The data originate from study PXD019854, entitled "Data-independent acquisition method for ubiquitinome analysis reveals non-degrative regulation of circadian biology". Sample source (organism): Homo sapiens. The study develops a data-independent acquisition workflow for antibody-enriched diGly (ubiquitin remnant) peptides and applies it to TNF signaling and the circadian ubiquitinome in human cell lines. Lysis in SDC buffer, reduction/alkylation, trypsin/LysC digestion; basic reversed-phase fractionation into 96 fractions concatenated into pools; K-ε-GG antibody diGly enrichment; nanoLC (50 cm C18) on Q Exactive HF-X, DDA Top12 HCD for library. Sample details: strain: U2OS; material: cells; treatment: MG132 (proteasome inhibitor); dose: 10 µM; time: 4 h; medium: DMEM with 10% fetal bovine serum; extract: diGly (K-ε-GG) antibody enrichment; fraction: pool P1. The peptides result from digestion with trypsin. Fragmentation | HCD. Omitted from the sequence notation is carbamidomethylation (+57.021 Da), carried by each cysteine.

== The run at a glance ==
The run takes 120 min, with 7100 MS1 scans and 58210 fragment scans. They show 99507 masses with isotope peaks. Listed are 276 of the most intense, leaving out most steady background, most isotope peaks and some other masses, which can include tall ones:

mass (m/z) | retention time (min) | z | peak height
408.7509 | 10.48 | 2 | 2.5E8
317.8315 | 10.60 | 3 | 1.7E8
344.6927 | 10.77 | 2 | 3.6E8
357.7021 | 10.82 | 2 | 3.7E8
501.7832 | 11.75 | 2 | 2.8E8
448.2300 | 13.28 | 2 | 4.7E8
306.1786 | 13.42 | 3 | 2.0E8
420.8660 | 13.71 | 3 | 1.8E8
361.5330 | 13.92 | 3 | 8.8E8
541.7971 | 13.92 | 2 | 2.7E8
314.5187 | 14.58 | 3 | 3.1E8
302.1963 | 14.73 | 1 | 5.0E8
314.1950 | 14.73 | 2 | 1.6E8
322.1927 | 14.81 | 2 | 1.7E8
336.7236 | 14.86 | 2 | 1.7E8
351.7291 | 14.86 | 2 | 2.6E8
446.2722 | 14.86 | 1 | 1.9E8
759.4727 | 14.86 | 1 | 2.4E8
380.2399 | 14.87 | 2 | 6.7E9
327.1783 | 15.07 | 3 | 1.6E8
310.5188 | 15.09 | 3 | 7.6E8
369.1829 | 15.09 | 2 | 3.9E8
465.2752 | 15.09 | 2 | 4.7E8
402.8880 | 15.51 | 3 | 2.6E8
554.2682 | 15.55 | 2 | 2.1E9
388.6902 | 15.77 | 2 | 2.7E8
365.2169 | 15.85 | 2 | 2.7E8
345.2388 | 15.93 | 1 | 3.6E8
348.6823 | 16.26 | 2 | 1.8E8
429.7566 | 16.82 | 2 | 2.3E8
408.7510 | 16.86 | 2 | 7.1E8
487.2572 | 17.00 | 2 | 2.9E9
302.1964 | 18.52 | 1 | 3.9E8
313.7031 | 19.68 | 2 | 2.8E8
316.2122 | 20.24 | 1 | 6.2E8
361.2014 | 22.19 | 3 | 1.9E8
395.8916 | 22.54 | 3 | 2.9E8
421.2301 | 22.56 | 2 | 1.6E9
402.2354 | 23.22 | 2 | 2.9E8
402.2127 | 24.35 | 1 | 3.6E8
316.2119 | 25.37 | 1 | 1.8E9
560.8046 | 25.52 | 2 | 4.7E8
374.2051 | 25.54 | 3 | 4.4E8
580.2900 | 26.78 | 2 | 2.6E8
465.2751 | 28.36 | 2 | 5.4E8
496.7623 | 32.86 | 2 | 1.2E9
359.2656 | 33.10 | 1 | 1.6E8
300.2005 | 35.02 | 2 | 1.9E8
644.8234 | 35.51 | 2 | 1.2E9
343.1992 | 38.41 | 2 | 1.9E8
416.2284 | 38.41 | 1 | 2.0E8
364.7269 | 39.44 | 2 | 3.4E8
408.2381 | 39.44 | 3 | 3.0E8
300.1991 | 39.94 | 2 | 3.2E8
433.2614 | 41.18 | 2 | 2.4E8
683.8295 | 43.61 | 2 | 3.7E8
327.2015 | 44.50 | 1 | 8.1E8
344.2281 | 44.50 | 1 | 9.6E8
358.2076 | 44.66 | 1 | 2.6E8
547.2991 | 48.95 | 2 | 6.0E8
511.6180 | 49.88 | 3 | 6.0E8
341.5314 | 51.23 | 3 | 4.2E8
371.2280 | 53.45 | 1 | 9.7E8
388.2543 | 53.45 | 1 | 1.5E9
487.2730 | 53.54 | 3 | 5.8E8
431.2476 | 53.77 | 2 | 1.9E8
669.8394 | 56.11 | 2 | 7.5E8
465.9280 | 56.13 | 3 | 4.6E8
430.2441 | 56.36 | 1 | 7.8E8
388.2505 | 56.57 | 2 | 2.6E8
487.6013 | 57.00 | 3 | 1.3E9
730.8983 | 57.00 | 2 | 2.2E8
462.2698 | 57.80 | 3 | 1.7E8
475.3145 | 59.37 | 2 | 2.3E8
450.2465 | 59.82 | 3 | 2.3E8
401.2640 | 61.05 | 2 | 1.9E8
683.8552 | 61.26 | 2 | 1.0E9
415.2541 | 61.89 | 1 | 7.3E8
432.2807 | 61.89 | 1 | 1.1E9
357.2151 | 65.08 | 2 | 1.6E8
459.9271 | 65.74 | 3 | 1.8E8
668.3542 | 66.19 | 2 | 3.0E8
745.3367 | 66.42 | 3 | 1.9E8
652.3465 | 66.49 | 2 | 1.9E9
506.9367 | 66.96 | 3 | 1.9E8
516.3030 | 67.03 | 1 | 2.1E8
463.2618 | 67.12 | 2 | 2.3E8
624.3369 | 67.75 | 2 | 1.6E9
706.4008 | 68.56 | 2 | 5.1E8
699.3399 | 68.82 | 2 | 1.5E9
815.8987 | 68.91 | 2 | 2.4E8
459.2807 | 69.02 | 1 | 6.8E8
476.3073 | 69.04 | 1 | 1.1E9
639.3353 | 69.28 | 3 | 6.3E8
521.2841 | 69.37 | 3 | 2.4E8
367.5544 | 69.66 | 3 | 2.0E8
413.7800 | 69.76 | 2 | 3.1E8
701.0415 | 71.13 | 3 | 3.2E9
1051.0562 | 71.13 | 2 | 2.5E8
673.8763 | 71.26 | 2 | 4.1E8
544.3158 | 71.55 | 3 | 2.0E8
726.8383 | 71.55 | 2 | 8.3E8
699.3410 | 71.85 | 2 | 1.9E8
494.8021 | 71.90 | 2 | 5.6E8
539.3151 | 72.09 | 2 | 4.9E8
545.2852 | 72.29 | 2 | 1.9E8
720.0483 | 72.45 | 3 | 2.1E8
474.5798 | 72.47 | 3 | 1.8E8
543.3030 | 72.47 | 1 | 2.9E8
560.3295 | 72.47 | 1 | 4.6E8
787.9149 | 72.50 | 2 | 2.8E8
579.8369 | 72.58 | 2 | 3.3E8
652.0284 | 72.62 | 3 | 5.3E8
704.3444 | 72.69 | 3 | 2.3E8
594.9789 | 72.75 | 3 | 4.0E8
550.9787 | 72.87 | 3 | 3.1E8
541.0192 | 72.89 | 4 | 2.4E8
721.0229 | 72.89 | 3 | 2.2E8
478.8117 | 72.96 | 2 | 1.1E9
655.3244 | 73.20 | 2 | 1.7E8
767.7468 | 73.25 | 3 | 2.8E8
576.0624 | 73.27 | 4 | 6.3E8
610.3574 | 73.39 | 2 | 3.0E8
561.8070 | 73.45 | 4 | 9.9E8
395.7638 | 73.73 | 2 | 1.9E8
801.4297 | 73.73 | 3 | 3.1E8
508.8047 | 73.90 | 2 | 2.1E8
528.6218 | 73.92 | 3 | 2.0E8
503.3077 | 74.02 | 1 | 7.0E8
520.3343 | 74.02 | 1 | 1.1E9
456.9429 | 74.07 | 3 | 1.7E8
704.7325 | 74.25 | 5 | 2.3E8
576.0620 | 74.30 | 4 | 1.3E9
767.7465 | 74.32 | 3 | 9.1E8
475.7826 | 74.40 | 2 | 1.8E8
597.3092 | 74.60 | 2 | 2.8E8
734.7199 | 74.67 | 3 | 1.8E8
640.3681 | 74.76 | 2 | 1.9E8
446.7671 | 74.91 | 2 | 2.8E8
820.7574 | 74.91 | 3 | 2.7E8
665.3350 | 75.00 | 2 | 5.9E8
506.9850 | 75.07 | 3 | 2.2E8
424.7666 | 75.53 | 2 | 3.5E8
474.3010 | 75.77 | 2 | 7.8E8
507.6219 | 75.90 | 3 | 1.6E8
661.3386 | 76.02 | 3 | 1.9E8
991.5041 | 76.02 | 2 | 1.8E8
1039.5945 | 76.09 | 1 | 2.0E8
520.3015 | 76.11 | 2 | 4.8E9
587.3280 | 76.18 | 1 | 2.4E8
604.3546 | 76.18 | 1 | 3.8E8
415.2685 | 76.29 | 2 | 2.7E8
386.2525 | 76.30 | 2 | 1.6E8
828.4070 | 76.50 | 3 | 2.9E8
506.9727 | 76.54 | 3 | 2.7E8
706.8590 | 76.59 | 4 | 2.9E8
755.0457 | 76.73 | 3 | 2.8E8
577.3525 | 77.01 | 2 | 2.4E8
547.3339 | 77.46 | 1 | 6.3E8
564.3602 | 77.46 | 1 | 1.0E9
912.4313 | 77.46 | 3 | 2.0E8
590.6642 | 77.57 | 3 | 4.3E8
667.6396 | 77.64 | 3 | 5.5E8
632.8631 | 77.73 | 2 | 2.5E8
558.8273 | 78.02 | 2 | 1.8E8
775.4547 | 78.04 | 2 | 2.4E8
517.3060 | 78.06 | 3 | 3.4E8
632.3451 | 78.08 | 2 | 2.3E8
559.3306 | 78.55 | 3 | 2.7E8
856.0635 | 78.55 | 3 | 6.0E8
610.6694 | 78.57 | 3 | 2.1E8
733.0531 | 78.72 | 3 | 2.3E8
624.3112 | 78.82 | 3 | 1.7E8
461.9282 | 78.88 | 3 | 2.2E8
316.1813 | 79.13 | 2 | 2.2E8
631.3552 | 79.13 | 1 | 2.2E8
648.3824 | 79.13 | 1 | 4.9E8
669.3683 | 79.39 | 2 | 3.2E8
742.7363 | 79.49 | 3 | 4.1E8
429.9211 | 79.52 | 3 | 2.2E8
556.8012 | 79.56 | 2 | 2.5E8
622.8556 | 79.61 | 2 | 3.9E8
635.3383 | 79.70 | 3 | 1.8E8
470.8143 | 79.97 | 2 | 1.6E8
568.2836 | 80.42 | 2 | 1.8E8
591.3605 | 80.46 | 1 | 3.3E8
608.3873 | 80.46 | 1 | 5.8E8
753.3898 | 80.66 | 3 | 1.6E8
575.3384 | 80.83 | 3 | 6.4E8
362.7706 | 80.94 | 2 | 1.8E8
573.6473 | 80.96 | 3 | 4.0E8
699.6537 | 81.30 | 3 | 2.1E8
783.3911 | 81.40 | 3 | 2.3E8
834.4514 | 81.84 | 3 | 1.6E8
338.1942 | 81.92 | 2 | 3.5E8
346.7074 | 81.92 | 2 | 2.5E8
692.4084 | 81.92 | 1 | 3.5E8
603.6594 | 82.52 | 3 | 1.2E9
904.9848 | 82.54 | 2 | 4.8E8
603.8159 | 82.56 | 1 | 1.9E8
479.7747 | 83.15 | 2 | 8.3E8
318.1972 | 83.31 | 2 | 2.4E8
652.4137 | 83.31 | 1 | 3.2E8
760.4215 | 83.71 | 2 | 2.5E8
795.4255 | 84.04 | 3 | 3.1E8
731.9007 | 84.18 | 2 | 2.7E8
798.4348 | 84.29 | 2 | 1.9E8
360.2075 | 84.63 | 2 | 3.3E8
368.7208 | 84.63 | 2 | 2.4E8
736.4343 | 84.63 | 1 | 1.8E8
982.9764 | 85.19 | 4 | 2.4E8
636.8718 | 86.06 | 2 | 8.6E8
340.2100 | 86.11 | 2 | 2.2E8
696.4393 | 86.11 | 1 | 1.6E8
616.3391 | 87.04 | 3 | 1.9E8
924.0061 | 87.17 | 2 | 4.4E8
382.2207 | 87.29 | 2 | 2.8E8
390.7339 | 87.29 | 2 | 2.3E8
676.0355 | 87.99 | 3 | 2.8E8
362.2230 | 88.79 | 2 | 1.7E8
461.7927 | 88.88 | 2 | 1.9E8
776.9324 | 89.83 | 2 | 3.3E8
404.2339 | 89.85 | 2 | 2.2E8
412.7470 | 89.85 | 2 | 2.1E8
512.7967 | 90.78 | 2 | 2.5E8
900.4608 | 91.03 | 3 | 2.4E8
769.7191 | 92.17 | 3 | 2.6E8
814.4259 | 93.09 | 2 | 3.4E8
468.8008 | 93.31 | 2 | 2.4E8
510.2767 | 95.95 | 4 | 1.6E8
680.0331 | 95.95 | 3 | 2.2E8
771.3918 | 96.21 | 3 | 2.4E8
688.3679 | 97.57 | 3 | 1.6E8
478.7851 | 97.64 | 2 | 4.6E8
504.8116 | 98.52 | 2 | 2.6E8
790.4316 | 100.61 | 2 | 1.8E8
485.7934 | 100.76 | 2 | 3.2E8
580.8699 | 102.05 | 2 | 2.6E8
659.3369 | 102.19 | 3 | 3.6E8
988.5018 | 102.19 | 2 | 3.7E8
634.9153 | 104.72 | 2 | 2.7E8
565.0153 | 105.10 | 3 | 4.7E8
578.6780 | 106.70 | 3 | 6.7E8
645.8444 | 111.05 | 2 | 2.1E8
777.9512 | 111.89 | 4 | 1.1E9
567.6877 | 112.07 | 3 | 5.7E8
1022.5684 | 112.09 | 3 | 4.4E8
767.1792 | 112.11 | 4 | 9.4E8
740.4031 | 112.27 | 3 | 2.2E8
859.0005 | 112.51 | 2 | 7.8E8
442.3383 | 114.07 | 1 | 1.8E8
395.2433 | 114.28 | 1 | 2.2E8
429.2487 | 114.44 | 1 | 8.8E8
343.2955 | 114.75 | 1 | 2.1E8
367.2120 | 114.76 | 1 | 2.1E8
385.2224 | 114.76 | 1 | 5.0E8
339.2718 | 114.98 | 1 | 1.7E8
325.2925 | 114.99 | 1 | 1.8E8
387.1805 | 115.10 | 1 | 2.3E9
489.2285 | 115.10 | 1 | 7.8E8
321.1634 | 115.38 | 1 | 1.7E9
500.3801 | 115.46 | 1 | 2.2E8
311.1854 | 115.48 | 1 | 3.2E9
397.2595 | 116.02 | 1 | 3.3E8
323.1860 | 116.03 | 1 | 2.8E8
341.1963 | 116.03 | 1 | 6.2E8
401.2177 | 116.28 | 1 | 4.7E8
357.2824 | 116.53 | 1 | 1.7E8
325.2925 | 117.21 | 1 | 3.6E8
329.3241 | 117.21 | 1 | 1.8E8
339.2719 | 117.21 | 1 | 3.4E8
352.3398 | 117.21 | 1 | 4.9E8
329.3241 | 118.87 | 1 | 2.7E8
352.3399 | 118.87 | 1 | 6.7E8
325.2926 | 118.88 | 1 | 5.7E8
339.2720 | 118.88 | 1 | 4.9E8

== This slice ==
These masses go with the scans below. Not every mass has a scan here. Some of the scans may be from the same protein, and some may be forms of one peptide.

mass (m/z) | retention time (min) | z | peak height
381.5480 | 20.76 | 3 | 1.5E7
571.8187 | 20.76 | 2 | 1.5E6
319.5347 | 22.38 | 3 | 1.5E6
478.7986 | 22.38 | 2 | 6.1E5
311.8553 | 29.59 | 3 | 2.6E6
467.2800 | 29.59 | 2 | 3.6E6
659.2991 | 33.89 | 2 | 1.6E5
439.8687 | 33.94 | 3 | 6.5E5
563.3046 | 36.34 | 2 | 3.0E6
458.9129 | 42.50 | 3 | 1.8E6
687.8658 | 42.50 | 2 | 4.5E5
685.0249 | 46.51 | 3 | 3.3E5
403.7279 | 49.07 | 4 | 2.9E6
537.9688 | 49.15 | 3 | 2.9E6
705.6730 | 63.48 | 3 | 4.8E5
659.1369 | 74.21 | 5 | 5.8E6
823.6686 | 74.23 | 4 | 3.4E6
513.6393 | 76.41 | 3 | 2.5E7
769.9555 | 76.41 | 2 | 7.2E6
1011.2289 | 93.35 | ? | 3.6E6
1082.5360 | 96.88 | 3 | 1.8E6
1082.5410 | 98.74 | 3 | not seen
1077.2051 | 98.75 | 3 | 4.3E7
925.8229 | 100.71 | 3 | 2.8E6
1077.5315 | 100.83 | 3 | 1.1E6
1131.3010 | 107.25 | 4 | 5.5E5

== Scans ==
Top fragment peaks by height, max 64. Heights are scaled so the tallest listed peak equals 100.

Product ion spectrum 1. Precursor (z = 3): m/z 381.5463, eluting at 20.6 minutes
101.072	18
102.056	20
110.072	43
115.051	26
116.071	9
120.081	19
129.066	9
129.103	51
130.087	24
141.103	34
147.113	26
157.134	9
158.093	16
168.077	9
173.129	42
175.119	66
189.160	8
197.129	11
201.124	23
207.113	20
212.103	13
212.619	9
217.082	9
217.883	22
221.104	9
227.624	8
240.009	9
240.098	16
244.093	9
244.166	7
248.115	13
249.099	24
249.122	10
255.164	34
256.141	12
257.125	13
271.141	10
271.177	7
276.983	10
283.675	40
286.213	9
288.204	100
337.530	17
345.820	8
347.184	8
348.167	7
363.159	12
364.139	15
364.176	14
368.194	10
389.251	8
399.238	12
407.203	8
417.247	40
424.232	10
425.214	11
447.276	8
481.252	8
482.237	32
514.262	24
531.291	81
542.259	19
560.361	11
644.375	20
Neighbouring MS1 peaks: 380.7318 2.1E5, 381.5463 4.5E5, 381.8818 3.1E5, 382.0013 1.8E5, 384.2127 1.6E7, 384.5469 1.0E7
Best match: QGAK(gg)INEIR
Estimated probability: 0.99
Lower-ranked matches: n/a
From: Poly(rC)-binding protein 2 (PCBP2, Q15366)
Peaks accounted for: {"175.119": "y1", "288.204": "y2", "417.247": "y3", "531.291": "y4", "644.375": "y5", "257.125": "b3", "271.177": "y2-NH3", "399.238": "y3-H2O", "514.262": "y4-NH3", "168.077": "b2-H2O", "240.098": "b3-NH3", "481.252": "b4-H2O", "482.237": "b4-NH3", "101.072": "a1", "158.093": "a2", "102.056": "imm(E)"}

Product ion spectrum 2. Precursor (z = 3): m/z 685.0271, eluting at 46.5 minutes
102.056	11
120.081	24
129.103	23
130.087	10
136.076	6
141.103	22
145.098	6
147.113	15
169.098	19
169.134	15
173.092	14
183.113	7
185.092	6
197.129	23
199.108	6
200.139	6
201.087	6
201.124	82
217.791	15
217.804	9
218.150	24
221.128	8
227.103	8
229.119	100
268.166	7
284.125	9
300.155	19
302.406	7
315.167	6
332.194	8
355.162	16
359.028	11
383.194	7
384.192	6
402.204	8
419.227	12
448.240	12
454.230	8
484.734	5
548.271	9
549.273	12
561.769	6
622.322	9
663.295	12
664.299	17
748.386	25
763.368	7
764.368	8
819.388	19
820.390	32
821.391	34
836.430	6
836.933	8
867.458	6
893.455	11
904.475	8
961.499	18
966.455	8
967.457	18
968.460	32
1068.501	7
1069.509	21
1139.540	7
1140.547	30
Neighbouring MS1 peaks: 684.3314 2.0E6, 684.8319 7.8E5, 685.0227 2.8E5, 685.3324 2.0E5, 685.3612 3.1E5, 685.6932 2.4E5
Best match: VPAPEQVEK(gg)GGVSNVTEAK
Estimated probability: 0.99
Lower-ranked matches: n/a
From: DNA replication ATP-dependent helicase/nuclease DNA2 (DNA2, P51530)
Peaks accounted for: {"147.113": "y1", "218.150": "y2", "448.240": "y4", "748.386": "y7", "904.475": "y9", "961.499": "y10", "893.455": "y16²⁺", "197.129": "b2", "268.166": "b3", "622.322": "b6", "129.103": "y1-H2O", "130.087": "y1-NH3", "200.139": "y2-H2O", "201.124": "y2-NH3", "169.134": "a2", "315.167": "int(NVT)", "355.162": "int(PEQ)", "454.230": "int(PEQV)", "102.056": "imm(E)"}

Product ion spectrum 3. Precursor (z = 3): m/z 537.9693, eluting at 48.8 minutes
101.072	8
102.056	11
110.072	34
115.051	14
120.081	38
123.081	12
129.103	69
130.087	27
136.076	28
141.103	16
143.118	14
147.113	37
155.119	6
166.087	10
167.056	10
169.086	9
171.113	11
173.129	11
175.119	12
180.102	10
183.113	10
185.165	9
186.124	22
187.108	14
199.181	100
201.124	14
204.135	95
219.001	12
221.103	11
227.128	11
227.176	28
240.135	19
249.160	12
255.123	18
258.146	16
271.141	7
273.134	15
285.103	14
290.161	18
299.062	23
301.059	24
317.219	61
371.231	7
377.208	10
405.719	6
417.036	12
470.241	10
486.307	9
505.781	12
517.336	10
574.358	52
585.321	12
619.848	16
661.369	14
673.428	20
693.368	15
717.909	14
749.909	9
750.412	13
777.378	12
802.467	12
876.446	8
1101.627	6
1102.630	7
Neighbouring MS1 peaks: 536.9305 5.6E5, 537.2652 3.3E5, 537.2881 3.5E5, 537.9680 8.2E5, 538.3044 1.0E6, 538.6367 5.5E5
Best match: LLM(ox)HGK(gg)EVGSIIGK
Estimated probability: 0.99
Lower-ranked matches: n/a
From: Poly(rC)-binding protein 2 (PCBP2, Q15366) (or a close relative)
Peaks accounted for: {"147.113": "y1", "204.135": "y2", "317.219": "y3", "517.336": "y5", "574.358": "y6", "673.428": "y7", "802.467": "y8", "1101.627": "y10", "619.848": "y11²⁺", "693.368": "y12²⁺", "749.909": "y13²⁺", "227.176": "b2", "405.719": "b6²⁺", "470.241": "b7²⁺", "129.103": "y1-H2O", "130.087": "y1-NH3", "186.124": "y2-H2O", "187.108": "y2-NH3", "661.369": "y12-CH4SO²⁺", "717.909": "y13-CH4SO²⁺", "199.181": "a2", "143.118": "int(IG-CO)", "171.113": "int(IG)", "173.129": "int(SI-CO)", "183.113": "int(SI-H2O)", "201.124": "int(SI)", "240.135": "int(GSI-H2O)", "258.146": "int(GSI)", "285.103": "int(M(ox)H)", "371.231": "int(GSII)", "102.056": "imm(E)", "110.072": "imm(H)", "750.412": "y13²⁺ M+1", "1102.630": "y10 M+1"}

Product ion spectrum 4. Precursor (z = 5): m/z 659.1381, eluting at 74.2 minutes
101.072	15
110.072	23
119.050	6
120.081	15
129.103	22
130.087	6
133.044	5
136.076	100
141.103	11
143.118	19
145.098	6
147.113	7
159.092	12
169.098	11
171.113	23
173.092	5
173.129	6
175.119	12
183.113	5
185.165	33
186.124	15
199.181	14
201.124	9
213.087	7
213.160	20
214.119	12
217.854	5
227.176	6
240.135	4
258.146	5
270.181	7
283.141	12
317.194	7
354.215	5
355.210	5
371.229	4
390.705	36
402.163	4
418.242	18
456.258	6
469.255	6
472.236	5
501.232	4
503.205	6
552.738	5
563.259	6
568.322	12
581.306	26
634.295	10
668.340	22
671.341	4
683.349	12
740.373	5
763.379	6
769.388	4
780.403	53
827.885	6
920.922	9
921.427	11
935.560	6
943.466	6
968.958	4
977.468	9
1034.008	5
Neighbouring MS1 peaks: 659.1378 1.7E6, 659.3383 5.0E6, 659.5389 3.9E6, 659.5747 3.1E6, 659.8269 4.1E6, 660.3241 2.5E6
Best match: LGVTANDVK(gg)NVIIWGNHSSTQYPDVNHAK
Estimated probability: 0.99
Lower-ranked matches: n/a
From: Malate dehydrogenase, cytoplasmic (MDH1, P40925)
Peaks accounted for: {"147.113": "y1", "355.210": "y3", "469.255": "y4", "568.322": "y5", "683.349": "y6", "780.403": "y7", "390.705": "y7²⁺", "943.466": "y8", "472.236": "y8²⁺", "827.885": "y15²⁺", "920.922": "y16²⁺", "977.468": "y17²⁺", "1034.008": "y18²⁺", "171.113": "b2", "270.181": "b3", "371.229": "b4", "671.341": "b7", "129.103": "y1-H2O", "130.087": "y1-NH3", "201.124": "y2-NH3", "763.379": "y7-NH3", "968.958": "y17-NH3²⁺", "143.118": "a2", "145.098": "int(TA-CO)", "173.092": "int(TA)", "186.124": "int(NV-CO)", "199.181": "int(II-CO)", "213.087": "int(PD)", "214.119": "int(NV)", "227.176": "int(II)", "240.135": "int(GVT-H2O)", "258.146": "int(GVT)", "402.163": "int(TAND)", "456.258": "int(VK(gg)N)", "563.259": "int(PDVNH)", "634.295": "int(PDVNHA)", "101.072": "imm(Q)", "110.072": "imm(H)", "136.076": "imm(Y)", "159.092": "imm(W)", "921.427": "y16²⁺ M+1"}
Probable co-eluting peptide: LVLYQHWSLHDSLCNTSYTAAR, 4+, precursor 659.57. Ions: y1 175.119, b2 213.160, y3 317.194, y4 418.242, y5 581.306, y6 668.340, y7 769.388

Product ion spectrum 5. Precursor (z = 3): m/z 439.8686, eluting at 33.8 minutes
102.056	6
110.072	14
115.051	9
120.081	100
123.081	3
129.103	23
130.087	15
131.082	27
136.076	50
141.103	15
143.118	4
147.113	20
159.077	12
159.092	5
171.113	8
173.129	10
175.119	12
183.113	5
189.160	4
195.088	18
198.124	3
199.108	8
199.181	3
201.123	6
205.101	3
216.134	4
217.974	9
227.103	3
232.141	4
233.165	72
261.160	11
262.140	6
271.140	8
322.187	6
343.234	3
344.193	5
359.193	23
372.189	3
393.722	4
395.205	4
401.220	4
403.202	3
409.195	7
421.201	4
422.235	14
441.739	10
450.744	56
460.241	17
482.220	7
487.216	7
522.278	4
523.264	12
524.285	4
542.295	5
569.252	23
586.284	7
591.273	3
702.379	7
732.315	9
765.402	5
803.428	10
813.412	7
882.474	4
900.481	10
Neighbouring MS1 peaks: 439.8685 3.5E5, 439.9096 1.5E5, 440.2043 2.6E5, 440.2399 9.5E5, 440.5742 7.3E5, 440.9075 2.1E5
Best match: K(gg)EDVYSCFR
Estimated probability: 0.99
Lower-ranked matches: n/a
From: Dihydroxyacetone phosphate acyltransferase (GNPAT, O15228)
Peaks accounted for: {"175.119": "y1", "322.187": "y2", "482.220": "y3", "569.252": "y4", "732.315": "y5", "372.189": "b2", "487.216": "b3", "586.284": "b4", "344.193": "a2", "102.056": "imm(E)", "120.081": "imm(F)", "136.076": "imm(Y)"}

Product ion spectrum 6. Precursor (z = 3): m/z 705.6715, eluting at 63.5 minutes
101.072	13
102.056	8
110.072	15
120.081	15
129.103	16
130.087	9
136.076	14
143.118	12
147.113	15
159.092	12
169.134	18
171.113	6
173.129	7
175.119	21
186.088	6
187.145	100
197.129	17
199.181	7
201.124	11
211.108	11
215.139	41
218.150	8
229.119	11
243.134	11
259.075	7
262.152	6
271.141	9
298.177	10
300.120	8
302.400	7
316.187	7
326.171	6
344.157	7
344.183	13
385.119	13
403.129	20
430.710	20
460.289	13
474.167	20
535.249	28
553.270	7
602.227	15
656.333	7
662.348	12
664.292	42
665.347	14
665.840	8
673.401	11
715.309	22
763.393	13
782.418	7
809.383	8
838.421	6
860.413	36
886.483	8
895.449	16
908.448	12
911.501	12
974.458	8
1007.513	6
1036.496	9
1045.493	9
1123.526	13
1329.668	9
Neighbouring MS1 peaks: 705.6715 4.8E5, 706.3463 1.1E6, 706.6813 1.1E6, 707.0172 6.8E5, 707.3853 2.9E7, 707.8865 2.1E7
Best match: (pyro)-QM(ox)SGAQIK(gg)IANPVEGSTDR
Estimated probability: 0.90
Lower-ranked matches: n/a
From: Poly(rC)-binding protein 2 (PCBP2, Q15366)
Peaks accounted for: {"175.119": "y1", "535.249": "y5", "664.292": "y6", "860.413": "y8", "430.710": "y8²⁺", "974.458": "y9", "1045.493": "y10", "259.075": "b2", "403.129": "b4", "474.167": "b5", "602.227": "b6", "715.309": "b7", "385.119": "b4-H2O", "326.171": "int(PVE)", "344.157": "int(SGAQ)", "101.072": "imm(Q)", "102.056": "imm(E)"}
Probable co-eluting peptide: GTHTGVWVGVSGSETSEALSR, 3+, precursor 706.35. Ions: y2 262.152, b6 553.270, y6 662.348, y7 763.393, b8 838.421, b9 895.449, y10 1036.496, y11 1123.526

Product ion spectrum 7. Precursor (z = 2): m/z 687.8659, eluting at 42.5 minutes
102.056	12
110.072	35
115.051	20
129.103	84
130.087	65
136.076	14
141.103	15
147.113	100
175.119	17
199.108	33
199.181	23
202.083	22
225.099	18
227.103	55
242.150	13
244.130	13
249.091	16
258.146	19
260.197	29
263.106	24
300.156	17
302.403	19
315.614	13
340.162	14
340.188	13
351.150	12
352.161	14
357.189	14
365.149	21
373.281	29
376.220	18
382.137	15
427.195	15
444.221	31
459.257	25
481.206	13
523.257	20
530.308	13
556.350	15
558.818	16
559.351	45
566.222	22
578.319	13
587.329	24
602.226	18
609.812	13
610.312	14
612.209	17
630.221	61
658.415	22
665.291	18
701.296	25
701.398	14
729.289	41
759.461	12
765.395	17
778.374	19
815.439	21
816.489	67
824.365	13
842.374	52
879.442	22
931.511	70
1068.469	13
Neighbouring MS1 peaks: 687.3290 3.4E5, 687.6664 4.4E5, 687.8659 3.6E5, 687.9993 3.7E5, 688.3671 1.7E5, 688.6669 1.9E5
Best match: SNK(gg)DGTVGELLK
Estimated probability: 0.99
Lower-ranked matches: n/a
From: DNA replication ATP-dependent helicase/nuclease DNA2 (DNA2, P51530)
Peaks accounted for: {"147.113": "y1", "260.197": "y2", "373.281": "y3", "559.351": "y5", "658.415": "y6", "759.461": "y7", "816.489": "y8", "931.511": "y9", "587.329": "y10²⁺", "202.083": "b2", "444.221": "b3", "129.103": "y1-H2O", "130.087": "y1-NH3", "578.319": "y10-H2O²⁺", "427.195": "b3-NH3", "258.146": "int(GTV)", "300.156": "int(GEL)", "102.056": "imm(E)"}

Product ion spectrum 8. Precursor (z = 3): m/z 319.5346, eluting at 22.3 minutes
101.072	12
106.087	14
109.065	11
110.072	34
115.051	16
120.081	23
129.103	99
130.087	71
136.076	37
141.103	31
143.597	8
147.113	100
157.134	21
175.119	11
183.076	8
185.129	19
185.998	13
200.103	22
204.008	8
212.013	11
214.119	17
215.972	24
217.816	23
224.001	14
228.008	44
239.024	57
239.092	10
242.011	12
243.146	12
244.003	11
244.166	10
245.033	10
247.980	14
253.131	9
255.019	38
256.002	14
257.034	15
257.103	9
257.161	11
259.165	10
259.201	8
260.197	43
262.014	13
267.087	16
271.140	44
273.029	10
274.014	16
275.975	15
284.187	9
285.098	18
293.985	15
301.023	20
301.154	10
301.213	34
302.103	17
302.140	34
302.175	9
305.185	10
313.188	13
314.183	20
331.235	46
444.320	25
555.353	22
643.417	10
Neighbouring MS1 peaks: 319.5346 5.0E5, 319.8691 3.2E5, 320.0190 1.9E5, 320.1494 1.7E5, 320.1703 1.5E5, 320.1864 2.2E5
Best match: AK(gg)AQIALK
Estimated probability: 0.99
Lower-ranked matches: n/a
From: Malate dehydrogenase, cytoplasmic (MDH1, P40925)
Peaks accounted for: {"147.113": "y1", "260.197": "y2", "331.235": "y3", "444.320": "y4", "643.417": "y6", "314.183": "b2", "129.103": "y1-H2O", "130.087": "y1-NH3", "555.353": "y5-NH3", "313.188": "int(AQI)", "101.072": "imm(Q)"}

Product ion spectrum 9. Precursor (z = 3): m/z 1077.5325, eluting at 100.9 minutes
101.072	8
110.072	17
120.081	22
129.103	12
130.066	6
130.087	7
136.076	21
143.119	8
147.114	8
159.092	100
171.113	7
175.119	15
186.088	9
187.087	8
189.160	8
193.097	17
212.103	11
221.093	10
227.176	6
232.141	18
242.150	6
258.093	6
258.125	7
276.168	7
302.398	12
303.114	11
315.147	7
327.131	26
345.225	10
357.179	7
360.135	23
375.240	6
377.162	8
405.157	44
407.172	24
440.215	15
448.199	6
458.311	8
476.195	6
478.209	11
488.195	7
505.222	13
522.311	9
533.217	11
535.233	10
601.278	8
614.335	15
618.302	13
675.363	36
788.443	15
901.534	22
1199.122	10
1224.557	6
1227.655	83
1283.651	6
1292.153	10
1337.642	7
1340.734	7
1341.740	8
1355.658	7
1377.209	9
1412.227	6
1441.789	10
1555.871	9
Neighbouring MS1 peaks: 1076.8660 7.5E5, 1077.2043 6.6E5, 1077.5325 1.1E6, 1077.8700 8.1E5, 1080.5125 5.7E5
Best match: GYWAGLDASAQ(deam)TTSHELTIPNDLIGCIIGR
Estimated probability: 0.80
Lower-ranked matches: n/a
From: a variant or close relative of Poly(rC)-binding protein 2 (PCBP2, Q15366), if the peptide is right
Peaks accounted for: {"175.119": "y1", "232.141": "y2", "345.225": "y3", "458.311": "y4", "675.363": "y6", "788.443": "y7", "901.534": "y8", "1227.655": "y11", "614.335": "y11²⁺", "1340.734": "y12", "1441.789": "y13", "1199.122": "y22²⁺", "1292.153": "y24²⁺", "1377.209": "y26²⁺", "221.093": "b2", "407.172": "b3", "478.209": "b4", "535.233": "b5", "193.097": "a2", "143.119": "int(GL-CO)", "171.113": "int(GL)", "212.103": "int(PN)", "227.176": "int(LI)", "242.150": "int(AGL)", "258.125": "int(WA)", "315.147": "int(WAG)", "327.131": "int(PND)", "357.179": "int(AGLD)", "440.215": "int(IPND)", "110.072": "imm(H)", "136.076": "imm(Y)", "159.092": "imm(W)", "1341.740": "y12 M+1"}

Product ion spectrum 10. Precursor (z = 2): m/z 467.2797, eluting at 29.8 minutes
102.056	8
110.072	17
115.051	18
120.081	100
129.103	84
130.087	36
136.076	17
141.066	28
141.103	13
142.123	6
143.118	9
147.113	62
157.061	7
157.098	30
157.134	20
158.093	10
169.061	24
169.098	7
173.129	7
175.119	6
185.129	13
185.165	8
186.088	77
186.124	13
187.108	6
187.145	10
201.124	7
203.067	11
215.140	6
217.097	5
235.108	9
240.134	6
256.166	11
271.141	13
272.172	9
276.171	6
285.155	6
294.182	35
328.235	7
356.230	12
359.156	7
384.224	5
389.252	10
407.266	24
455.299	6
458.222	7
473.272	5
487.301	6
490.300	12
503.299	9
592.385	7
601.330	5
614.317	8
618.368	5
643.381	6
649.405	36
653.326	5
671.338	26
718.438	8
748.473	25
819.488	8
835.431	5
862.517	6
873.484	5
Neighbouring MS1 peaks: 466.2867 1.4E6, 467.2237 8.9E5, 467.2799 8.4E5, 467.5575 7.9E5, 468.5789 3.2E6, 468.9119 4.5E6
Best match: ANVK(gg)IFK
Estimated probability: 0.99
Lower-ranked matches: n/a
From: Malate dehydrogenase, cytoplasmic (MDH1, P40925)
Peaks accounted for: {"147.113": "y1", "294.182": "y2", "407.266": "y3", "649.405": "y4", "748.473": "y5", "862.517": "y6", "186.088": "b2", "285.155": "b3", "129.103": "y1-H2O", "130.087": "y1-NH3", "276.171": "y2-H2O", "169.061": "b2-NH3", "158.093": "a2", "328.235": "int(K(gg)I-CO)", "356.230": "int(K(gg)I)", "455.299": "int(VK(gg)I)", "503.299": "int(K(gg)IF)", "120.081": "imm(F)"}

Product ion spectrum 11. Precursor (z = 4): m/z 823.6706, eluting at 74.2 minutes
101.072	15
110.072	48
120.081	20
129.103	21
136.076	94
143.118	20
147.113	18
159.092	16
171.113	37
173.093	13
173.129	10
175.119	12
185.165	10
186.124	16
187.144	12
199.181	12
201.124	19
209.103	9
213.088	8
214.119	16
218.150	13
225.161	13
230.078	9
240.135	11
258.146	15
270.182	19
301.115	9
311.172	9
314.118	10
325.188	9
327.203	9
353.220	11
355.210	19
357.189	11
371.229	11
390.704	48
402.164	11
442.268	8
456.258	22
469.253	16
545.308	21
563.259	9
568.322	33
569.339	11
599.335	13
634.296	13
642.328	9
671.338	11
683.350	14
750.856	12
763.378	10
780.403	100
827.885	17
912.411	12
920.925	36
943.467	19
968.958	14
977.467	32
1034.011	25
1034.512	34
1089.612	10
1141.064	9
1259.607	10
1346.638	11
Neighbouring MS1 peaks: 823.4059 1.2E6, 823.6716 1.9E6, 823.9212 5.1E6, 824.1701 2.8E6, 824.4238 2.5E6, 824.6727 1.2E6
Same neutral mass as scan 4, at another charge and at about the same time. Recurring here: that scan's y6, y7, y7²⁺, y8, y15²⁺, y16²⁺, y17²⁺ and y18²⁺.
Best match: LGVTANDVK(gg)NVIIWGNHSSTQYPDVNHAK
Estimated probability: 0.99
Lower-ranked matches: n/a
From: Malate dehydrogenase, cytoplasmic (MDH1, P40925)
Peaks accounted for: {"147.113": "y1", "218.150": "y2", "355.210": "y3", "469.253": "y4", "568.322": "y5", "683.350": "y6", "780.403": "y7", "390.704": "y7²⁺", "943.467": "y8", "1259.607": "y11", "1346.638": "y12", "827.885": "y15²⁺", "920.925": "y16²⁺", "977.467": "y17²⁺", "1034.011": "y18²⁺", "171.113": "b2", "270.182": "b3", "371.229": "b4", "442.268": "b5", "671.338": "b7", "129.103": "y1-H2O", "201.124": "y2-NH3", "763.378": "y7-NH3", "912.411": "y16-NH3²⁺", "968.958": "y17-NH3²⁺", "353.220": "b4-H2O", "143.118": "a2", "173.093": "int(TA)", "186.124": "int(NV-CO)", "209.103": "int(HA)", "213.088": "int(PD)", "214.119": "int(NV)", "230.078": "int(ND)", "240.135": "int(GVT-H2O)", "258.146": "int(GVT)", "301.115": "int(AND)", "327.203": "int(NVI)", "357.189": "int(K(gg)N)", "402.164": "int(TAND)", "456.258": "int(VK(gg)N)", "563.259": "int(PDVNH)", "569.339": "int(K(gg)NVI)", "634.296": "int(PDVNHA)", "101.072": "imm(Q)", "110.072": "imm(H)", "136.076": "imm(Y)", "159.092": "imm(W)", "1034.512": "y18²⁺ M+1"}

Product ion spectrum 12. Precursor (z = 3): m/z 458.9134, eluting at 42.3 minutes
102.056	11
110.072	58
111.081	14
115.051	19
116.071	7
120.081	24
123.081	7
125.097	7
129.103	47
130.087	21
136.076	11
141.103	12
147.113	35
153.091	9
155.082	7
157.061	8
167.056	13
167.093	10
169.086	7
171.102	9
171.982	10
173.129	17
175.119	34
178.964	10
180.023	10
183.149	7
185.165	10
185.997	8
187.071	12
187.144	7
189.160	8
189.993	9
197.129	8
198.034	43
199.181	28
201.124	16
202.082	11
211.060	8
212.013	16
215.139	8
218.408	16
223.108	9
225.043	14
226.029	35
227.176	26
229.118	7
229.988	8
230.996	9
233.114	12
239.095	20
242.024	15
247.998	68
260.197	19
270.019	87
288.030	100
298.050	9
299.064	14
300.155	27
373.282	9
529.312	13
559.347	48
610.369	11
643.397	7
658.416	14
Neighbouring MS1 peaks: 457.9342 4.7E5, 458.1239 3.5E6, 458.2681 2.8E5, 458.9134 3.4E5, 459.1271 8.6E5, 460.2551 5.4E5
Same neutral mass as scan 7, in a different charge state and at about the same time. Recurring here: that scan's b2, y1, y2, y3, y5 and y6.
Best match: SNK(gg)DGTVGELLK
Estimated probability: 0.90
Lower-ranked matches: n/a
From: DNA replication ATP-dependent helicase/nuclease DNA2 (DNA2, P51530)
Peaks accounted for: {"147.113": "y1", "260.197": "y2", "373.282": "y3", "187.144": "y3²⁺", "559.347": "y5", "658.416": "y6", "202.082": "b2", "129.103": "y1-H2O", "130.087": "y1-NH3", "102.056": "imm(E)"}

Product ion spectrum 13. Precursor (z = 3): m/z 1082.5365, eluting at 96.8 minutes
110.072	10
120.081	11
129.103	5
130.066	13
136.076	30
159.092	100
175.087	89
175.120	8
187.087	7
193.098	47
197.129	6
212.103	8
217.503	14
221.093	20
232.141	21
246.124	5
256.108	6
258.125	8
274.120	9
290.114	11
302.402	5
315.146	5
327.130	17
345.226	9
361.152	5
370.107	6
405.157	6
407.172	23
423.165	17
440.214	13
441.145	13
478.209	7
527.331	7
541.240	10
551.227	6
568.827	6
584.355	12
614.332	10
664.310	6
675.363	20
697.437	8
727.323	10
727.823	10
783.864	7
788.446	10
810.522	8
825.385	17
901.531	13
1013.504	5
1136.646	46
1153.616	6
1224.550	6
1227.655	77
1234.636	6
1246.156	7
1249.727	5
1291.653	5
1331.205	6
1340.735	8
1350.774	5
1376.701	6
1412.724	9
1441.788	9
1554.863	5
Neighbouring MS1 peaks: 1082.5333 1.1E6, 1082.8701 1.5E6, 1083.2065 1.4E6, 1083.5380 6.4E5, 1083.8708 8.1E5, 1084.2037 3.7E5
Best match: GYW(ox)AGLDASAQTTSHELTIPNDLIGCIIGR
Estimated probability: 0.75
Lower-ranked matches: n/a
From: a variant or close relative of Poly(rC)-binding protein 2 (PCBP2, Q15366), if the peptide is right
Peaks accounted for: {"175.120": "y1", "232.141": "y2", "345.226": "y3", "675.363": "y6", "788.446": "y7", "901.531": "y8", "1227.655": "y11", "614.332": "y11²⁺", "1340.735": "y12", "1441.788": "y13", "1554.863": "y14", "1291.653": "y24²⁺", "1376.701": "y26²⁺", "221.093": "b2", "423.165": "b3", "551.227": "b5", "664.310": "b6", "405.157": "b3-H2O", "193.098": "a2", "212.103": "int(PN)", "246.124": "int(W(ox)A-CO)", "274.120": "int(W(ox)A)", "327.130": "int(PND)", "440.214": "int(IPND)", "110.072": "imm(H)", "136.076": "imm(Y)", "159.092": "imm(W)"}

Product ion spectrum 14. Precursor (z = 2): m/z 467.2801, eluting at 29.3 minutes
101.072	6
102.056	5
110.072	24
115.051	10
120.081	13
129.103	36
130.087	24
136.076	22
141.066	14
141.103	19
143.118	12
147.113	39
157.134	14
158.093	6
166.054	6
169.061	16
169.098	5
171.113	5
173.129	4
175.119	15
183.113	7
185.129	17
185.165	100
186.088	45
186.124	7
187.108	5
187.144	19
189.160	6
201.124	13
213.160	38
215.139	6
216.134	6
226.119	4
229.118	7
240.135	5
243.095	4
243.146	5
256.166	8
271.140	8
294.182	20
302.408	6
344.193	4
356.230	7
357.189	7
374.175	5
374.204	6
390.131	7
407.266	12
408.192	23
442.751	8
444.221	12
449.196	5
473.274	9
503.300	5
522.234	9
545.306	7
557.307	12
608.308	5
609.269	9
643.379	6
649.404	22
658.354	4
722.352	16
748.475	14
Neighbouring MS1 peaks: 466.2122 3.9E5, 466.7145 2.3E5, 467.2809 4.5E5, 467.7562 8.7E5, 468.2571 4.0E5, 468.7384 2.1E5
Same precursor as scan 10. Recurring here: that scan's b2, y1, y2, y3, y4 and y5.
Best match: ANVK(gg)IFK
Estimated probability: 0.99
Lower-ranked matches: n/a
From: Malate dehydrogenase, cytoplasmic (MDH1, P40925)
Peaks accounted for: {"147.113": "y1", "294.182": "y2", "407.266": "y3", "649.404": "y4", "748.475": "y5", "186.088": "b2", "129.103": "y1-H2O", "130.087": "y1-NH3", "169.061": "b2-NH3", "158.093": "a2", "503.300": "int(K(gg)IF)", "120.081": "imm(F)"}

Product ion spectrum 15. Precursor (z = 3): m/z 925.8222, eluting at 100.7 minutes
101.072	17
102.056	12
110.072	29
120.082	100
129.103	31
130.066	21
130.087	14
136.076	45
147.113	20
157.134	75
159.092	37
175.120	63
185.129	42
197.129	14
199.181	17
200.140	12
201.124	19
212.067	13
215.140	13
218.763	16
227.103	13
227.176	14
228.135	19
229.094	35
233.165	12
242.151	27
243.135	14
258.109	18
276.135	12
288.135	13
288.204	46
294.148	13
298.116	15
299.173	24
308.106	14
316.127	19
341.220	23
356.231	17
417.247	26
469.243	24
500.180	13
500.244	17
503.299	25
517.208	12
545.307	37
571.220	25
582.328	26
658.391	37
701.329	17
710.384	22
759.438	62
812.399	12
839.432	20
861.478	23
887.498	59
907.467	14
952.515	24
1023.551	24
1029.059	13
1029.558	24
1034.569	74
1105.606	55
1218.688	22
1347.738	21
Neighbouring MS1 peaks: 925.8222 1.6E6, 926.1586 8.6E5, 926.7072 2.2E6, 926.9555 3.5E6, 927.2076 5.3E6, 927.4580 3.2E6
Best match: AINNSFAPEK(gg)LQELAFQTIQEIR via the M+1 peak
Estimated probability: 0.98
Lower-ranked matches: n/a
From: DNA replication ATP-dependent helicase/nuclease DNA2 (DNA2, P51530)
Peaks accounted for: {"175.120": "y1", "288.204": "y2", "417.247": "y3", "545.307": "y4", "658.391": "y5", "759.438": "y6", "887.498": "y7", "1034.569": "y8", "1105.606": "y9", "1218.688": "y10", "1347.738": "y11", "1029.059": "y16²⁺", "185.129": "b2", "299.173": "b3", "500.244": "b5", "701.329": "b7-NH3", "157.134": "a2", "197.129": "int(TI-H2O)", "200.140": "int(IN-CO)", "215.140": "int(TI)", "227.103": "int(PE)", "228.135": "int(IN)", "229.094": "int(NN)", "242.151": "int(LQ)", "243.135": "int(EL)", "258.109": "int(QE)", "276.135": "int(FQ)", "298.116": "int(NNS-H2O)", "316.127": "int(NNS)", "356.231": "int(K(gg)L)", "469.243": "int(PEK(gg))", "582.328": "int(PEK(gg)L)", "710.384": "int(PEK(gg)LQ)", "839.432": "int(PEK(gg)LQE)", "101.072": "imm(Q)", "102.056": "imm(E)", "120.082": "imm(F)", "1029.558": "y16²⁺ M+1"}

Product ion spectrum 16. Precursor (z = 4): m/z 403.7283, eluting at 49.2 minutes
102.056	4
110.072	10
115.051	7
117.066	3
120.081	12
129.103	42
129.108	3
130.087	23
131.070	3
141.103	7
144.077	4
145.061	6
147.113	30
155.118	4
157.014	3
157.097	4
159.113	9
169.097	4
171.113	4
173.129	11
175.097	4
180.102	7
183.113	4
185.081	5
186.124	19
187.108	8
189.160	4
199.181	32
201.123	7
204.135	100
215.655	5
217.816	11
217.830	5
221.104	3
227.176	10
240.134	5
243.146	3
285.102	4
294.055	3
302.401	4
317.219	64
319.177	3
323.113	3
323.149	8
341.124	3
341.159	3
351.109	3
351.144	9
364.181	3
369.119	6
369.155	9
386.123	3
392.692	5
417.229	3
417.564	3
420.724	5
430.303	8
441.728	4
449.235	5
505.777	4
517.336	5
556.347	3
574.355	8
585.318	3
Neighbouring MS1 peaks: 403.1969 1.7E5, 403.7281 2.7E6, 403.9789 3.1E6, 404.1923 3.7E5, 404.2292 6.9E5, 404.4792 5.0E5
The same neutral mass as scan 3, in a different charge state and at about the same time. Shared peaks include scan 3's b2, y1, y2, y3, y5 and y6.
Best match: LLM(ox)HGK(gg)EVGSIIGK
Estimated probability: 0.99
Lower-ranked matches: n/a
From: Poly(rC)-binding protein 2 (PCBP2, Q15366) (or a close relative)
Peaks accounted for: {"147.113": "y1", "204.135": "y2", "317.219": "y3", "159.113": "y3²⁺", "430.303": "y4", "215.655": "y4²⁺", "517.336": "y5", "574.355": "y6", "227.176": "b2", "129.103": "y1-H2O", "130.087": "y1-NH3", "186.124": "y2-H2O", "187.108": "y2-NH3", "556.347": "y6-H2O", "199.181": "a2", "117.066": "int(GS-CO)", "145.061": "int(GS)", "157.097": "int(VG)", "171.113": "int(IG)", "173.129": "int(SI-CO)", "183.113": "int(SI-H2O)", "201.123": "int(SI)", "285.102": "int(M(ox)H)", "102.056": "imm(E)", "110.072": "imm(H)"}

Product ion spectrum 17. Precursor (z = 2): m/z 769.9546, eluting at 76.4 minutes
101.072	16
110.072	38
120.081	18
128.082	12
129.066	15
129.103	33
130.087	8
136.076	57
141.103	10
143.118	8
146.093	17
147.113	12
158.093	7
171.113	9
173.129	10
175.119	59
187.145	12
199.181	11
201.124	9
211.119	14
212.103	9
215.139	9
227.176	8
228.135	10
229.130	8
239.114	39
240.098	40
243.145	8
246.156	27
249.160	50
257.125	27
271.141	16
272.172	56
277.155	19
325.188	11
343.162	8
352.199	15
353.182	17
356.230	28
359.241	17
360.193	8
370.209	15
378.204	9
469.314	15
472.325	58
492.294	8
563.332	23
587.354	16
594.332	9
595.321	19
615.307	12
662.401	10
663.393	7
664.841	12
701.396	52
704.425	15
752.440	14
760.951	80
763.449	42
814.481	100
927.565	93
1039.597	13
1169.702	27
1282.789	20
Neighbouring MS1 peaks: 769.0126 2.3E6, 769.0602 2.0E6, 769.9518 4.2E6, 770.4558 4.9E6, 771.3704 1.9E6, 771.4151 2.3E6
Best match: QQLK(gg)IINDLLAR
Estimated probability: 0.99
Lower-ranked matches: n/a
From: DNA replication ATP-dependent helicase/nuclease DNA2 (DNA2, P51530)
Peaks accounted for: {"175.119": "y1", "246.156": "y2", "359.241": "y3", "472.325": "y4", "587.354": "y5", "701.396": "y6", "814.481": "y7", "927.565": "y8", "1169.702": "y9", "1282.789": "y10", "257.125": "b2", "370.209": "b3", "158.093": "y1-NH3", "239.114": "b2-H2O", "240.098": "b2-NH3", "352.199": "b3-H2O", "353.182": "b3-NH3", "594.332": "b4-H2O", "595.321": "b4-NH3", "101.072": "a1", "229.130": "a2", "760.951": "precursor-H2O²⁺", "199.181": "int(II-CO)", "227.176": "int(II)", "228.135": "int(IN)", "343.162": "int(IND)", "356.230": "int(LK(gg))", "469.314": "int(LK(gg)I)"}

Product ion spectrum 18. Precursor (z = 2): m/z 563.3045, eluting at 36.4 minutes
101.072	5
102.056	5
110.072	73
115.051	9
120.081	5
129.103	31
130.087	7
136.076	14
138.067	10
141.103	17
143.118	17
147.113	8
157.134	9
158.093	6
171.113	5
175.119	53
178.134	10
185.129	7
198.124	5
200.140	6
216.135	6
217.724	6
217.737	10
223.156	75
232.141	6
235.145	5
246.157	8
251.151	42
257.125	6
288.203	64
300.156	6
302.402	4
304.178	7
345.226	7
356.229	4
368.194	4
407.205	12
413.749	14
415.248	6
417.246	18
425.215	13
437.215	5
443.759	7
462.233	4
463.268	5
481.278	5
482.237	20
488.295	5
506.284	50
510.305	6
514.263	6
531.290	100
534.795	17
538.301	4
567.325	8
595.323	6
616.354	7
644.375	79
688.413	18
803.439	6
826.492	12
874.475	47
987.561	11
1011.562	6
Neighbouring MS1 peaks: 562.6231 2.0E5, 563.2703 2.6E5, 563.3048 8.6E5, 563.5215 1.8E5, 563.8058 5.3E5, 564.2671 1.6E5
Compared with scan 1, the neutral mass is about 17.02 Da lighter. Shared peaks include that scan's y1, y2, y3, y4 and y5.
Best match: (pyro)-QGAK(gg)INEIR
Estimated probability: 0.99
Lower-ranked matches: n/a
From: Poly(rC)-binding protein 2 (PCBP2, Q15366)
Peaks accounted for: {"175.119": "y1", "288.203": "y2", "417.246": "y3", "531.290": "y4", "644.375": "y5", "443.759": "y6²⁺", "482.237": "b4", "595.323": "b5", "158.093": "y1-NH3", "514.263": "y4-NH3", "567.325": "a5", "101.072": "imm(Q)", "102.056": "imm(E)"}

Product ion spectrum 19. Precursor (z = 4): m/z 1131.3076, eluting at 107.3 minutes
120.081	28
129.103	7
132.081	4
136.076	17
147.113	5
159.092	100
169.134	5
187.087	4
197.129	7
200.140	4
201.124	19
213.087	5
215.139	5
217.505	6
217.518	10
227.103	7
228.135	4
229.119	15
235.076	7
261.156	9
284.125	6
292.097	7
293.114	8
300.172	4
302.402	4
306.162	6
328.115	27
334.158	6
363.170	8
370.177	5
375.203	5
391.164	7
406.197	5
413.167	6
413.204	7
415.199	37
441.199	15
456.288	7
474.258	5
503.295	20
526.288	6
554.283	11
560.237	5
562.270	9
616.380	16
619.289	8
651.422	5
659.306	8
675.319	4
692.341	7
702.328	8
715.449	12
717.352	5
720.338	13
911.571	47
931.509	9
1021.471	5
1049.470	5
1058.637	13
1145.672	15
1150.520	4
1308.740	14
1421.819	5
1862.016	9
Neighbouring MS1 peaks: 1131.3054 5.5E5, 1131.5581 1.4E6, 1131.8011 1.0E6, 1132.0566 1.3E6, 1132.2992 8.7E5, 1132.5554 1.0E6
Best match: DIWFGTPEGEFVSM(ox)GVISDGNSYGVPDDLLYSFPVVIK(gg)NK
Estimated probability: 0.90
Lower-ranked matches: n/a
From: Malate dehydrogenase, cytoplasmic (MDH1, P40925)
Peaks accounted for: {"147.113": "y1", "261.156": "y2", "503.295": "y3", "616.380": "y4", "715.449": "y5", "911.571": "y7", "456.288": "y7²⁺", "1058.637": "y8", "1145.672": "y9", "1308.740": "y10", "1421.819": "y11", "1862.016": "y15", "931.509": "y15²⁺", "229.119": "b2", "415.199": "b3", "562.270": "b4", "619.289": "b5", "720.338": "b6", "129.103": "y1-H2O", "702.328": "b6-H2O", "201.124": "a2", "692.341": "a6", "169.134": "int(VP-CO)", "197.129": "int(VP)", "213.087": "int(PD)", "227.103": "int(PE)", "235.076": "int(SM(ox))", "284.125": "int(PEG)", "292.097": "int(SM(ox)G)", "300.172": "int(IW)", "306.162": "int(WF-CO)", "328.115": "int(PDD)", "334.158": "int(WF)", "391.164": "int(VSM(ox)G)", "413.167": "int(PEGE)", "441.199": "int(PDDL)", "554.283": "int(PDDLL)", "560.237": "int(PEGEF)", "651.422": "int(PVVIK(gg))", "659.306": "int(PEGEFV)", "717.352": "int(PDDLLY)", "120.081": "imm(F)", "136.076": "imm(Y)", "159.092": "imm(W)"}

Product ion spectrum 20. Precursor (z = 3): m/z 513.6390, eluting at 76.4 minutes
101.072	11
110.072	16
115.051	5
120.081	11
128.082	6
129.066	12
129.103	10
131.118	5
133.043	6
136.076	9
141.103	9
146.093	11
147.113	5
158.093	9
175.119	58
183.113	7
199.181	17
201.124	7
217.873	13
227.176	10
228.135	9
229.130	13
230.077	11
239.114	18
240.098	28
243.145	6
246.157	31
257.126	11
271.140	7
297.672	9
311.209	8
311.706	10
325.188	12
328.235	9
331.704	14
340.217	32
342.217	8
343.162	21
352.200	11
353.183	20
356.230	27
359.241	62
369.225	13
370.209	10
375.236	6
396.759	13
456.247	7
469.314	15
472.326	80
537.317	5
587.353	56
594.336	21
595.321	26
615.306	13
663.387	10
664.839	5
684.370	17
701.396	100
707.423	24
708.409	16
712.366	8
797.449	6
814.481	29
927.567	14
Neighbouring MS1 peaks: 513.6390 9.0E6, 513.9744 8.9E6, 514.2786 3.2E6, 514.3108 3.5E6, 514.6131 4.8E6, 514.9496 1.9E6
Same neutral mass as scan 17, in a different charge state and at about the same time. Shared peaks include that scan's y1, y2, y3, y4, y5, y6, y7 and y8.
Best match: QQLK(gg)IINDLLAR
Estimated probability: 0.99
Lower-ranked matches: n/a
From: DNA replication ATP-dependent helicase/nuclease DNA2 (DNA2, P51530)
Peaks accounted for: {"175.119": "y1", "246.157": "y2", "359.241": "y3", "472.326": "y4", "587.353": "y5", "701.396": "y6", "814.481": "y7", "927.567": "y8", "257.126": "b2", "370.209": "b3", "158.093": "y1-NH3", "684.370": "y6-NH3", "797.449": "y7-NH3", "239.114": "b2-H2O", "240.098": "b2-NH3", "352.200": "b3-H2O", "353.183": "b3-NH3", "594.336": "b4-H2O", "595.321": "b4-NH3", "297.672": "b4-H2O²⁺", "707.423": "b5-H2O", "708.409": "b5-NH3", "101.072": "a1", "229.130": "a2", "342.217": "a3", "199.181": "int(II-CO)", "227.176": "int(II)", "228.135": "int(IN)", "230.077": "int(ND)", "328.235": "int(LK(gg)-CO)", "343.162": "int(IND)", "356.230": "int(LK(gg))", "456.247": "int(IIND)", "469.314": "int(LK(gg)I)"}

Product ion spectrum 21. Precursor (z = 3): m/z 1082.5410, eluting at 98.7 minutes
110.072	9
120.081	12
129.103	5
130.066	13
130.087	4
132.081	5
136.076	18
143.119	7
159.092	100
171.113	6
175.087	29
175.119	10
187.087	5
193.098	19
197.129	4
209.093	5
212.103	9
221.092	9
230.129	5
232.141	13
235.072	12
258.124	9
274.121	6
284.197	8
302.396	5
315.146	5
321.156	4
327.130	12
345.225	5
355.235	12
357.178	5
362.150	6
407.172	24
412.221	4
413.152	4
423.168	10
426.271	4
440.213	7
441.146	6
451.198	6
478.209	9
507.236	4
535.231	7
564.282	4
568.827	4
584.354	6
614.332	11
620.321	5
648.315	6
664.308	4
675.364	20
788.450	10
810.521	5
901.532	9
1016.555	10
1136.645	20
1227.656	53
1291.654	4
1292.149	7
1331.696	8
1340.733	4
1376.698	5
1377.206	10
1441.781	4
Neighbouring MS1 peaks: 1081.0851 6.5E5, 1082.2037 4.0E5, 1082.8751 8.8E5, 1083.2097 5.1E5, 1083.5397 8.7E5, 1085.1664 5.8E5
Best match: not identified

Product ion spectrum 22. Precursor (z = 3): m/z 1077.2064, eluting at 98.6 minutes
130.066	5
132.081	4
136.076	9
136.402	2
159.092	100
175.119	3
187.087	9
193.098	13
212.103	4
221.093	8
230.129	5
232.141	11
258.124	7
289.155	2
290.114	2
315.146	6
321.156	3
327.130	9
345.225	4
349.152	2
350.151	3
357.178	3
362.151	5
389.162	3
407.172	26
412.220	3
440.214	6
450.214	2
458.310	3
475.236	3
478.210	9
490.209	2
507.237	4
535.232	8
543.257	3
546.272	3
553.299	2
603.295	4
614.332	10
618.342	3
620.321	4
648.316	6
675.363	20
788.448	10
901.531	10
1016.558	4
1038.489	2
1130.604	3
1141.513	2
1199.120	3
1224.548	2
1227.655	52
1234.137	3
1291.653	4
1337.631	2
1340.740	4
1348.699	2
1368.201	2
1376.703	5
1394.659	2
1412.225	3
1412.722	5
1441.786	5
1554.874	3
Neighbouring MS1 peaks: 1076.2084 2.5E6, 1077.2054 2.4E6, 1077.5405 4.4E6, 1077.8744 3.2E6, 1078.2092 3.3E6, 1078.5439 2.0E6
Best match: GYWAGLDASAQTTSHELTIPNDLIGCIIGR
Estimated probability: 0.99
Lower-ranked matches: n/a
From: a variant or close relative of Poly(rC)-binding protein 2 (PCBP2, Q15366)
Peaks accounted for: {"175.119": "y1", "232.141": "y2", "345.225": "y3", "458.310": "y4", "618.342": "y5", "675.363": "y6", "788.448": "y7", "901.531": "y8", "1016.558": "y9", "1130.604": "y10", "1227.655": "y11", "614.332": "y11²⁺", "1340.740": "y12", "1441.786": "y13", "1554.874": "y14", "1234.137": "y23²⁺", "1291.653": "y24²⁺", "1376.703": "y26²⁺", "1412.225": "y27²⁺", "221.093": "b2", "407.172": "b3", "478.210": "b4", "535.232": "b5", "648.316": "b6", "1368.201": "y26-NH3²⁺", "389.162": "b3-H2O", "193.098": "a2", "450.214": "a4", "507.237": "a5", "620.321": "a6", "212.103": "int(PN)", "230.129": "int(WA-CO)", "258.124": "int(WA)", "315.146": "int(WAG)", "327.130": "int(PND)", "350.151": "int(YW)", "357.178": "int(AGLD)", "440.214": "int(IPND)", "553.299": "int(PNDLI)", "136.076": "imm(Y)", "159.092": "imm(W)", "1412.722": "y27²⁺ M+1"}

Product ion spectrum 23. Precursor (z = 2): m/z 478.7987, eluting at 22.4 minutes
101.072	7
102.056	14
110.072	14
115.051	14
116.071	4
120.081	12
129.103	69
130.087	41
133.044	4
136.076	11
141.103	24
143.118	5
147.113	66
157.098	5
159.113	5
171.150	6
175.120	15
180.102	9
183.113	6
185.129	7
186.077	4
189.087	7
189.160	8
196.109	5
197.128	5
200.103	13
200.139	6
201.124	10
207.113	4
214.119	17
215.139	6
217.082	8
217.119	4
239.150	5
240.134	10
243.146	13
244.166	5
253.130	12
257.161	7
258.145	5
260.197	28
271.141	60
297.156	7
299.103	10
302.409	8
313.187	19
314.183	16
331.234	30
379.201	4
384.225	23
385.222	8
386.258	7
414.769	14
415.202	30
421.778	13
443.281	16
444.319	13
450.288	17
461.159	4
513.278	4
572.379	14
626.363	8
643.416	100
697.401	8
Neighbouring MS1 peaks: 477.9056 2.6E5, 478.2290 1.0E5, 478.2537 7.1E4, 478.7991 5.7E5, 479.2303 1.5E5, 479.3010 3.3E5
Same neutral mass as scan 8, at another charge and at about the same time. The peaks in common include that scan's b2, y1, y2, y3, y4 and y6.
Best match: AK(gg)AQIALK
Estimated probability: 0.99
Lower-ranked matches: n/a
From: Malate dehydrogenase, cytoplasmic (MDH1, P40925)
Peaks accounted for: {"147.113": "y1", "260.197": "y2", "331.234": "y3", "444.319": "y4", "572.379": "y5", "643.416": "y6", "443.281": "y7²⁺", "314.183": "b2", "385.222": "b3", "513.278": "b4", "626.363": "b5", "697.401": "b6", "129.103": "y1-H2O", "130.087": "y1-NH3", "297.156": "b2-NH3", "313.187": "int(AQI)", "384.225": "int(AQIA)", "101.072": "imm(Q)"}

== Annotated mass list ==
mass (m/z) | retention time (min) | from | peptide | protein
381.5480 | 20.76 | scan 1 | QGAK(gg)INEIR | PCBP2
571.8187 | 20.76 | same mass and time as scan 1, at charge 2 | QGAK(gg)INEIR | PCBP2
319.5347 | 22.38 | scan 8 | AK(gg)AQIALK | MDH1
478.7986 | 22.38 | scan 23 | AK(gg)AQIALK | MDH1
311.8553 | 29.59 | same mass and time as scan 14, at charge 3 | ANVK(gg)IFK | MDH1
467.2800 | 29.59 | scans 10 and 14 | ANVK(gg)IFK | MDH1
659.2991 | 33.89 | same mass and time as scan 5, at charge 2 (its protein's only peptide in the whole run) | K(gg)EDVYSCFR | GNPAT (rests on one peptide)
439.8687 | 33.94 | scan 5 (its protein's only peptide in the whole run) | K(gg)EDVYSCFR | GNPAT (rests on one peptide)
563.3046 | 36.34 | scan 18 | (pyro)-QGAK(gg)INEIR | PCBP2
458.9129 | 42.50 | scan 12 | SNK(gg)DGTVGELLK | DNA2
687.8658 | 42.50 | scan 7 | SNK(gg)DGTVGELLK | DNA2
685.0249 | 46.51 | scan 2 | VPAPEQVEK(gg)GGVSNVTEAK | DNA2
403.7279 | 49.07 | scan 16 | LLM(ox)HGK(gg)EVGSIIGK | PCBP2 (or a close relative)
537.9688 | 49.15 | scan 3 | LLM(ox)HGK(gg)EVGSIIGK | PCBP2 (or a close relative)
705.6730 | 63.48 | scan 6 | (pyro)-QM(ox)SGAQIK(gg)IANPVEGSTDR | PCBP2
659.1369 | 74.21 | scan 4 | LGVTANDVK(gg)NVIIWGNHSSTQYPDVNHAK | MDH1
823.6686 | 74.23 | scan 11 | LGVTANDVK(gg)NVIIWGNHSSTQYPDVNHAK | MDH1
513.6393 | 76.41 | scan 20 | QQLK(gg)IINDLLAR | DNA2
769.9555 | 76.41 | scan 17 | QQLK(gg)IINDLLAR | DNA2
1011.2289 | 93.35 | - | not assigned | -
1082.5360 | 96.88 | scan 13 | GYW(ox)AGLDASAQTTSHELTIPNDLIGCIIGR (uncertain) | a variant or close relative of PCBP2, if the peptide is right
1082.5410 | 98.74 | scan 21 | not assigned | -
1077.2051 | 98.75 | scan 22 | GYWAGLDASAQTTSHELTIPNDLIGCIIGR | a variant or close relative of PCBP2
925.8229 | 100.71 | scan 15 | AINNSFAPEK(gg)LQELAFQTIQEIR via the M+1 peak | DNA2
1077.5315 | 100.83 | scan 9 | GYWAGLDASAQ(deam)TTSHELTIPNDLIGCIIGR (uncertain) | a variant or close relative of PCBP2, if the peptide is right
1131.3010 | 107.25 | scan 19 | DIWFGTPEGEFVSM(ox)GVISDGNSYGVPDDLLYSFPVVIK(gg)NK | MDH1

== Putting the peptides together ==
- Scans 1, 3, 6, 16, 18 and 22: 4 peptides of Poly(rC)-binding protein 2 (PCBP2, Q15366) or of its close relatives. Scans 9 and 13 may belong here too.
- Scans 2, 7, 12, 15, 17 and 20: 4 peptides of DNA replication ATP-dependent helicase/nuclease DNA2 (DNA2, P51530). These scans cover residues 169-191, 900-918, 945-956 and 984-995 of its 1060 residues.
- Scans 4, 8, 10, 11, 14, 19 and 23: 4 peptides of Malate dehydrogenase, cytoplasmic (MDH1, P40925). These scans cover residues 104-110, 163-199 and 256-295 of its 334 residues.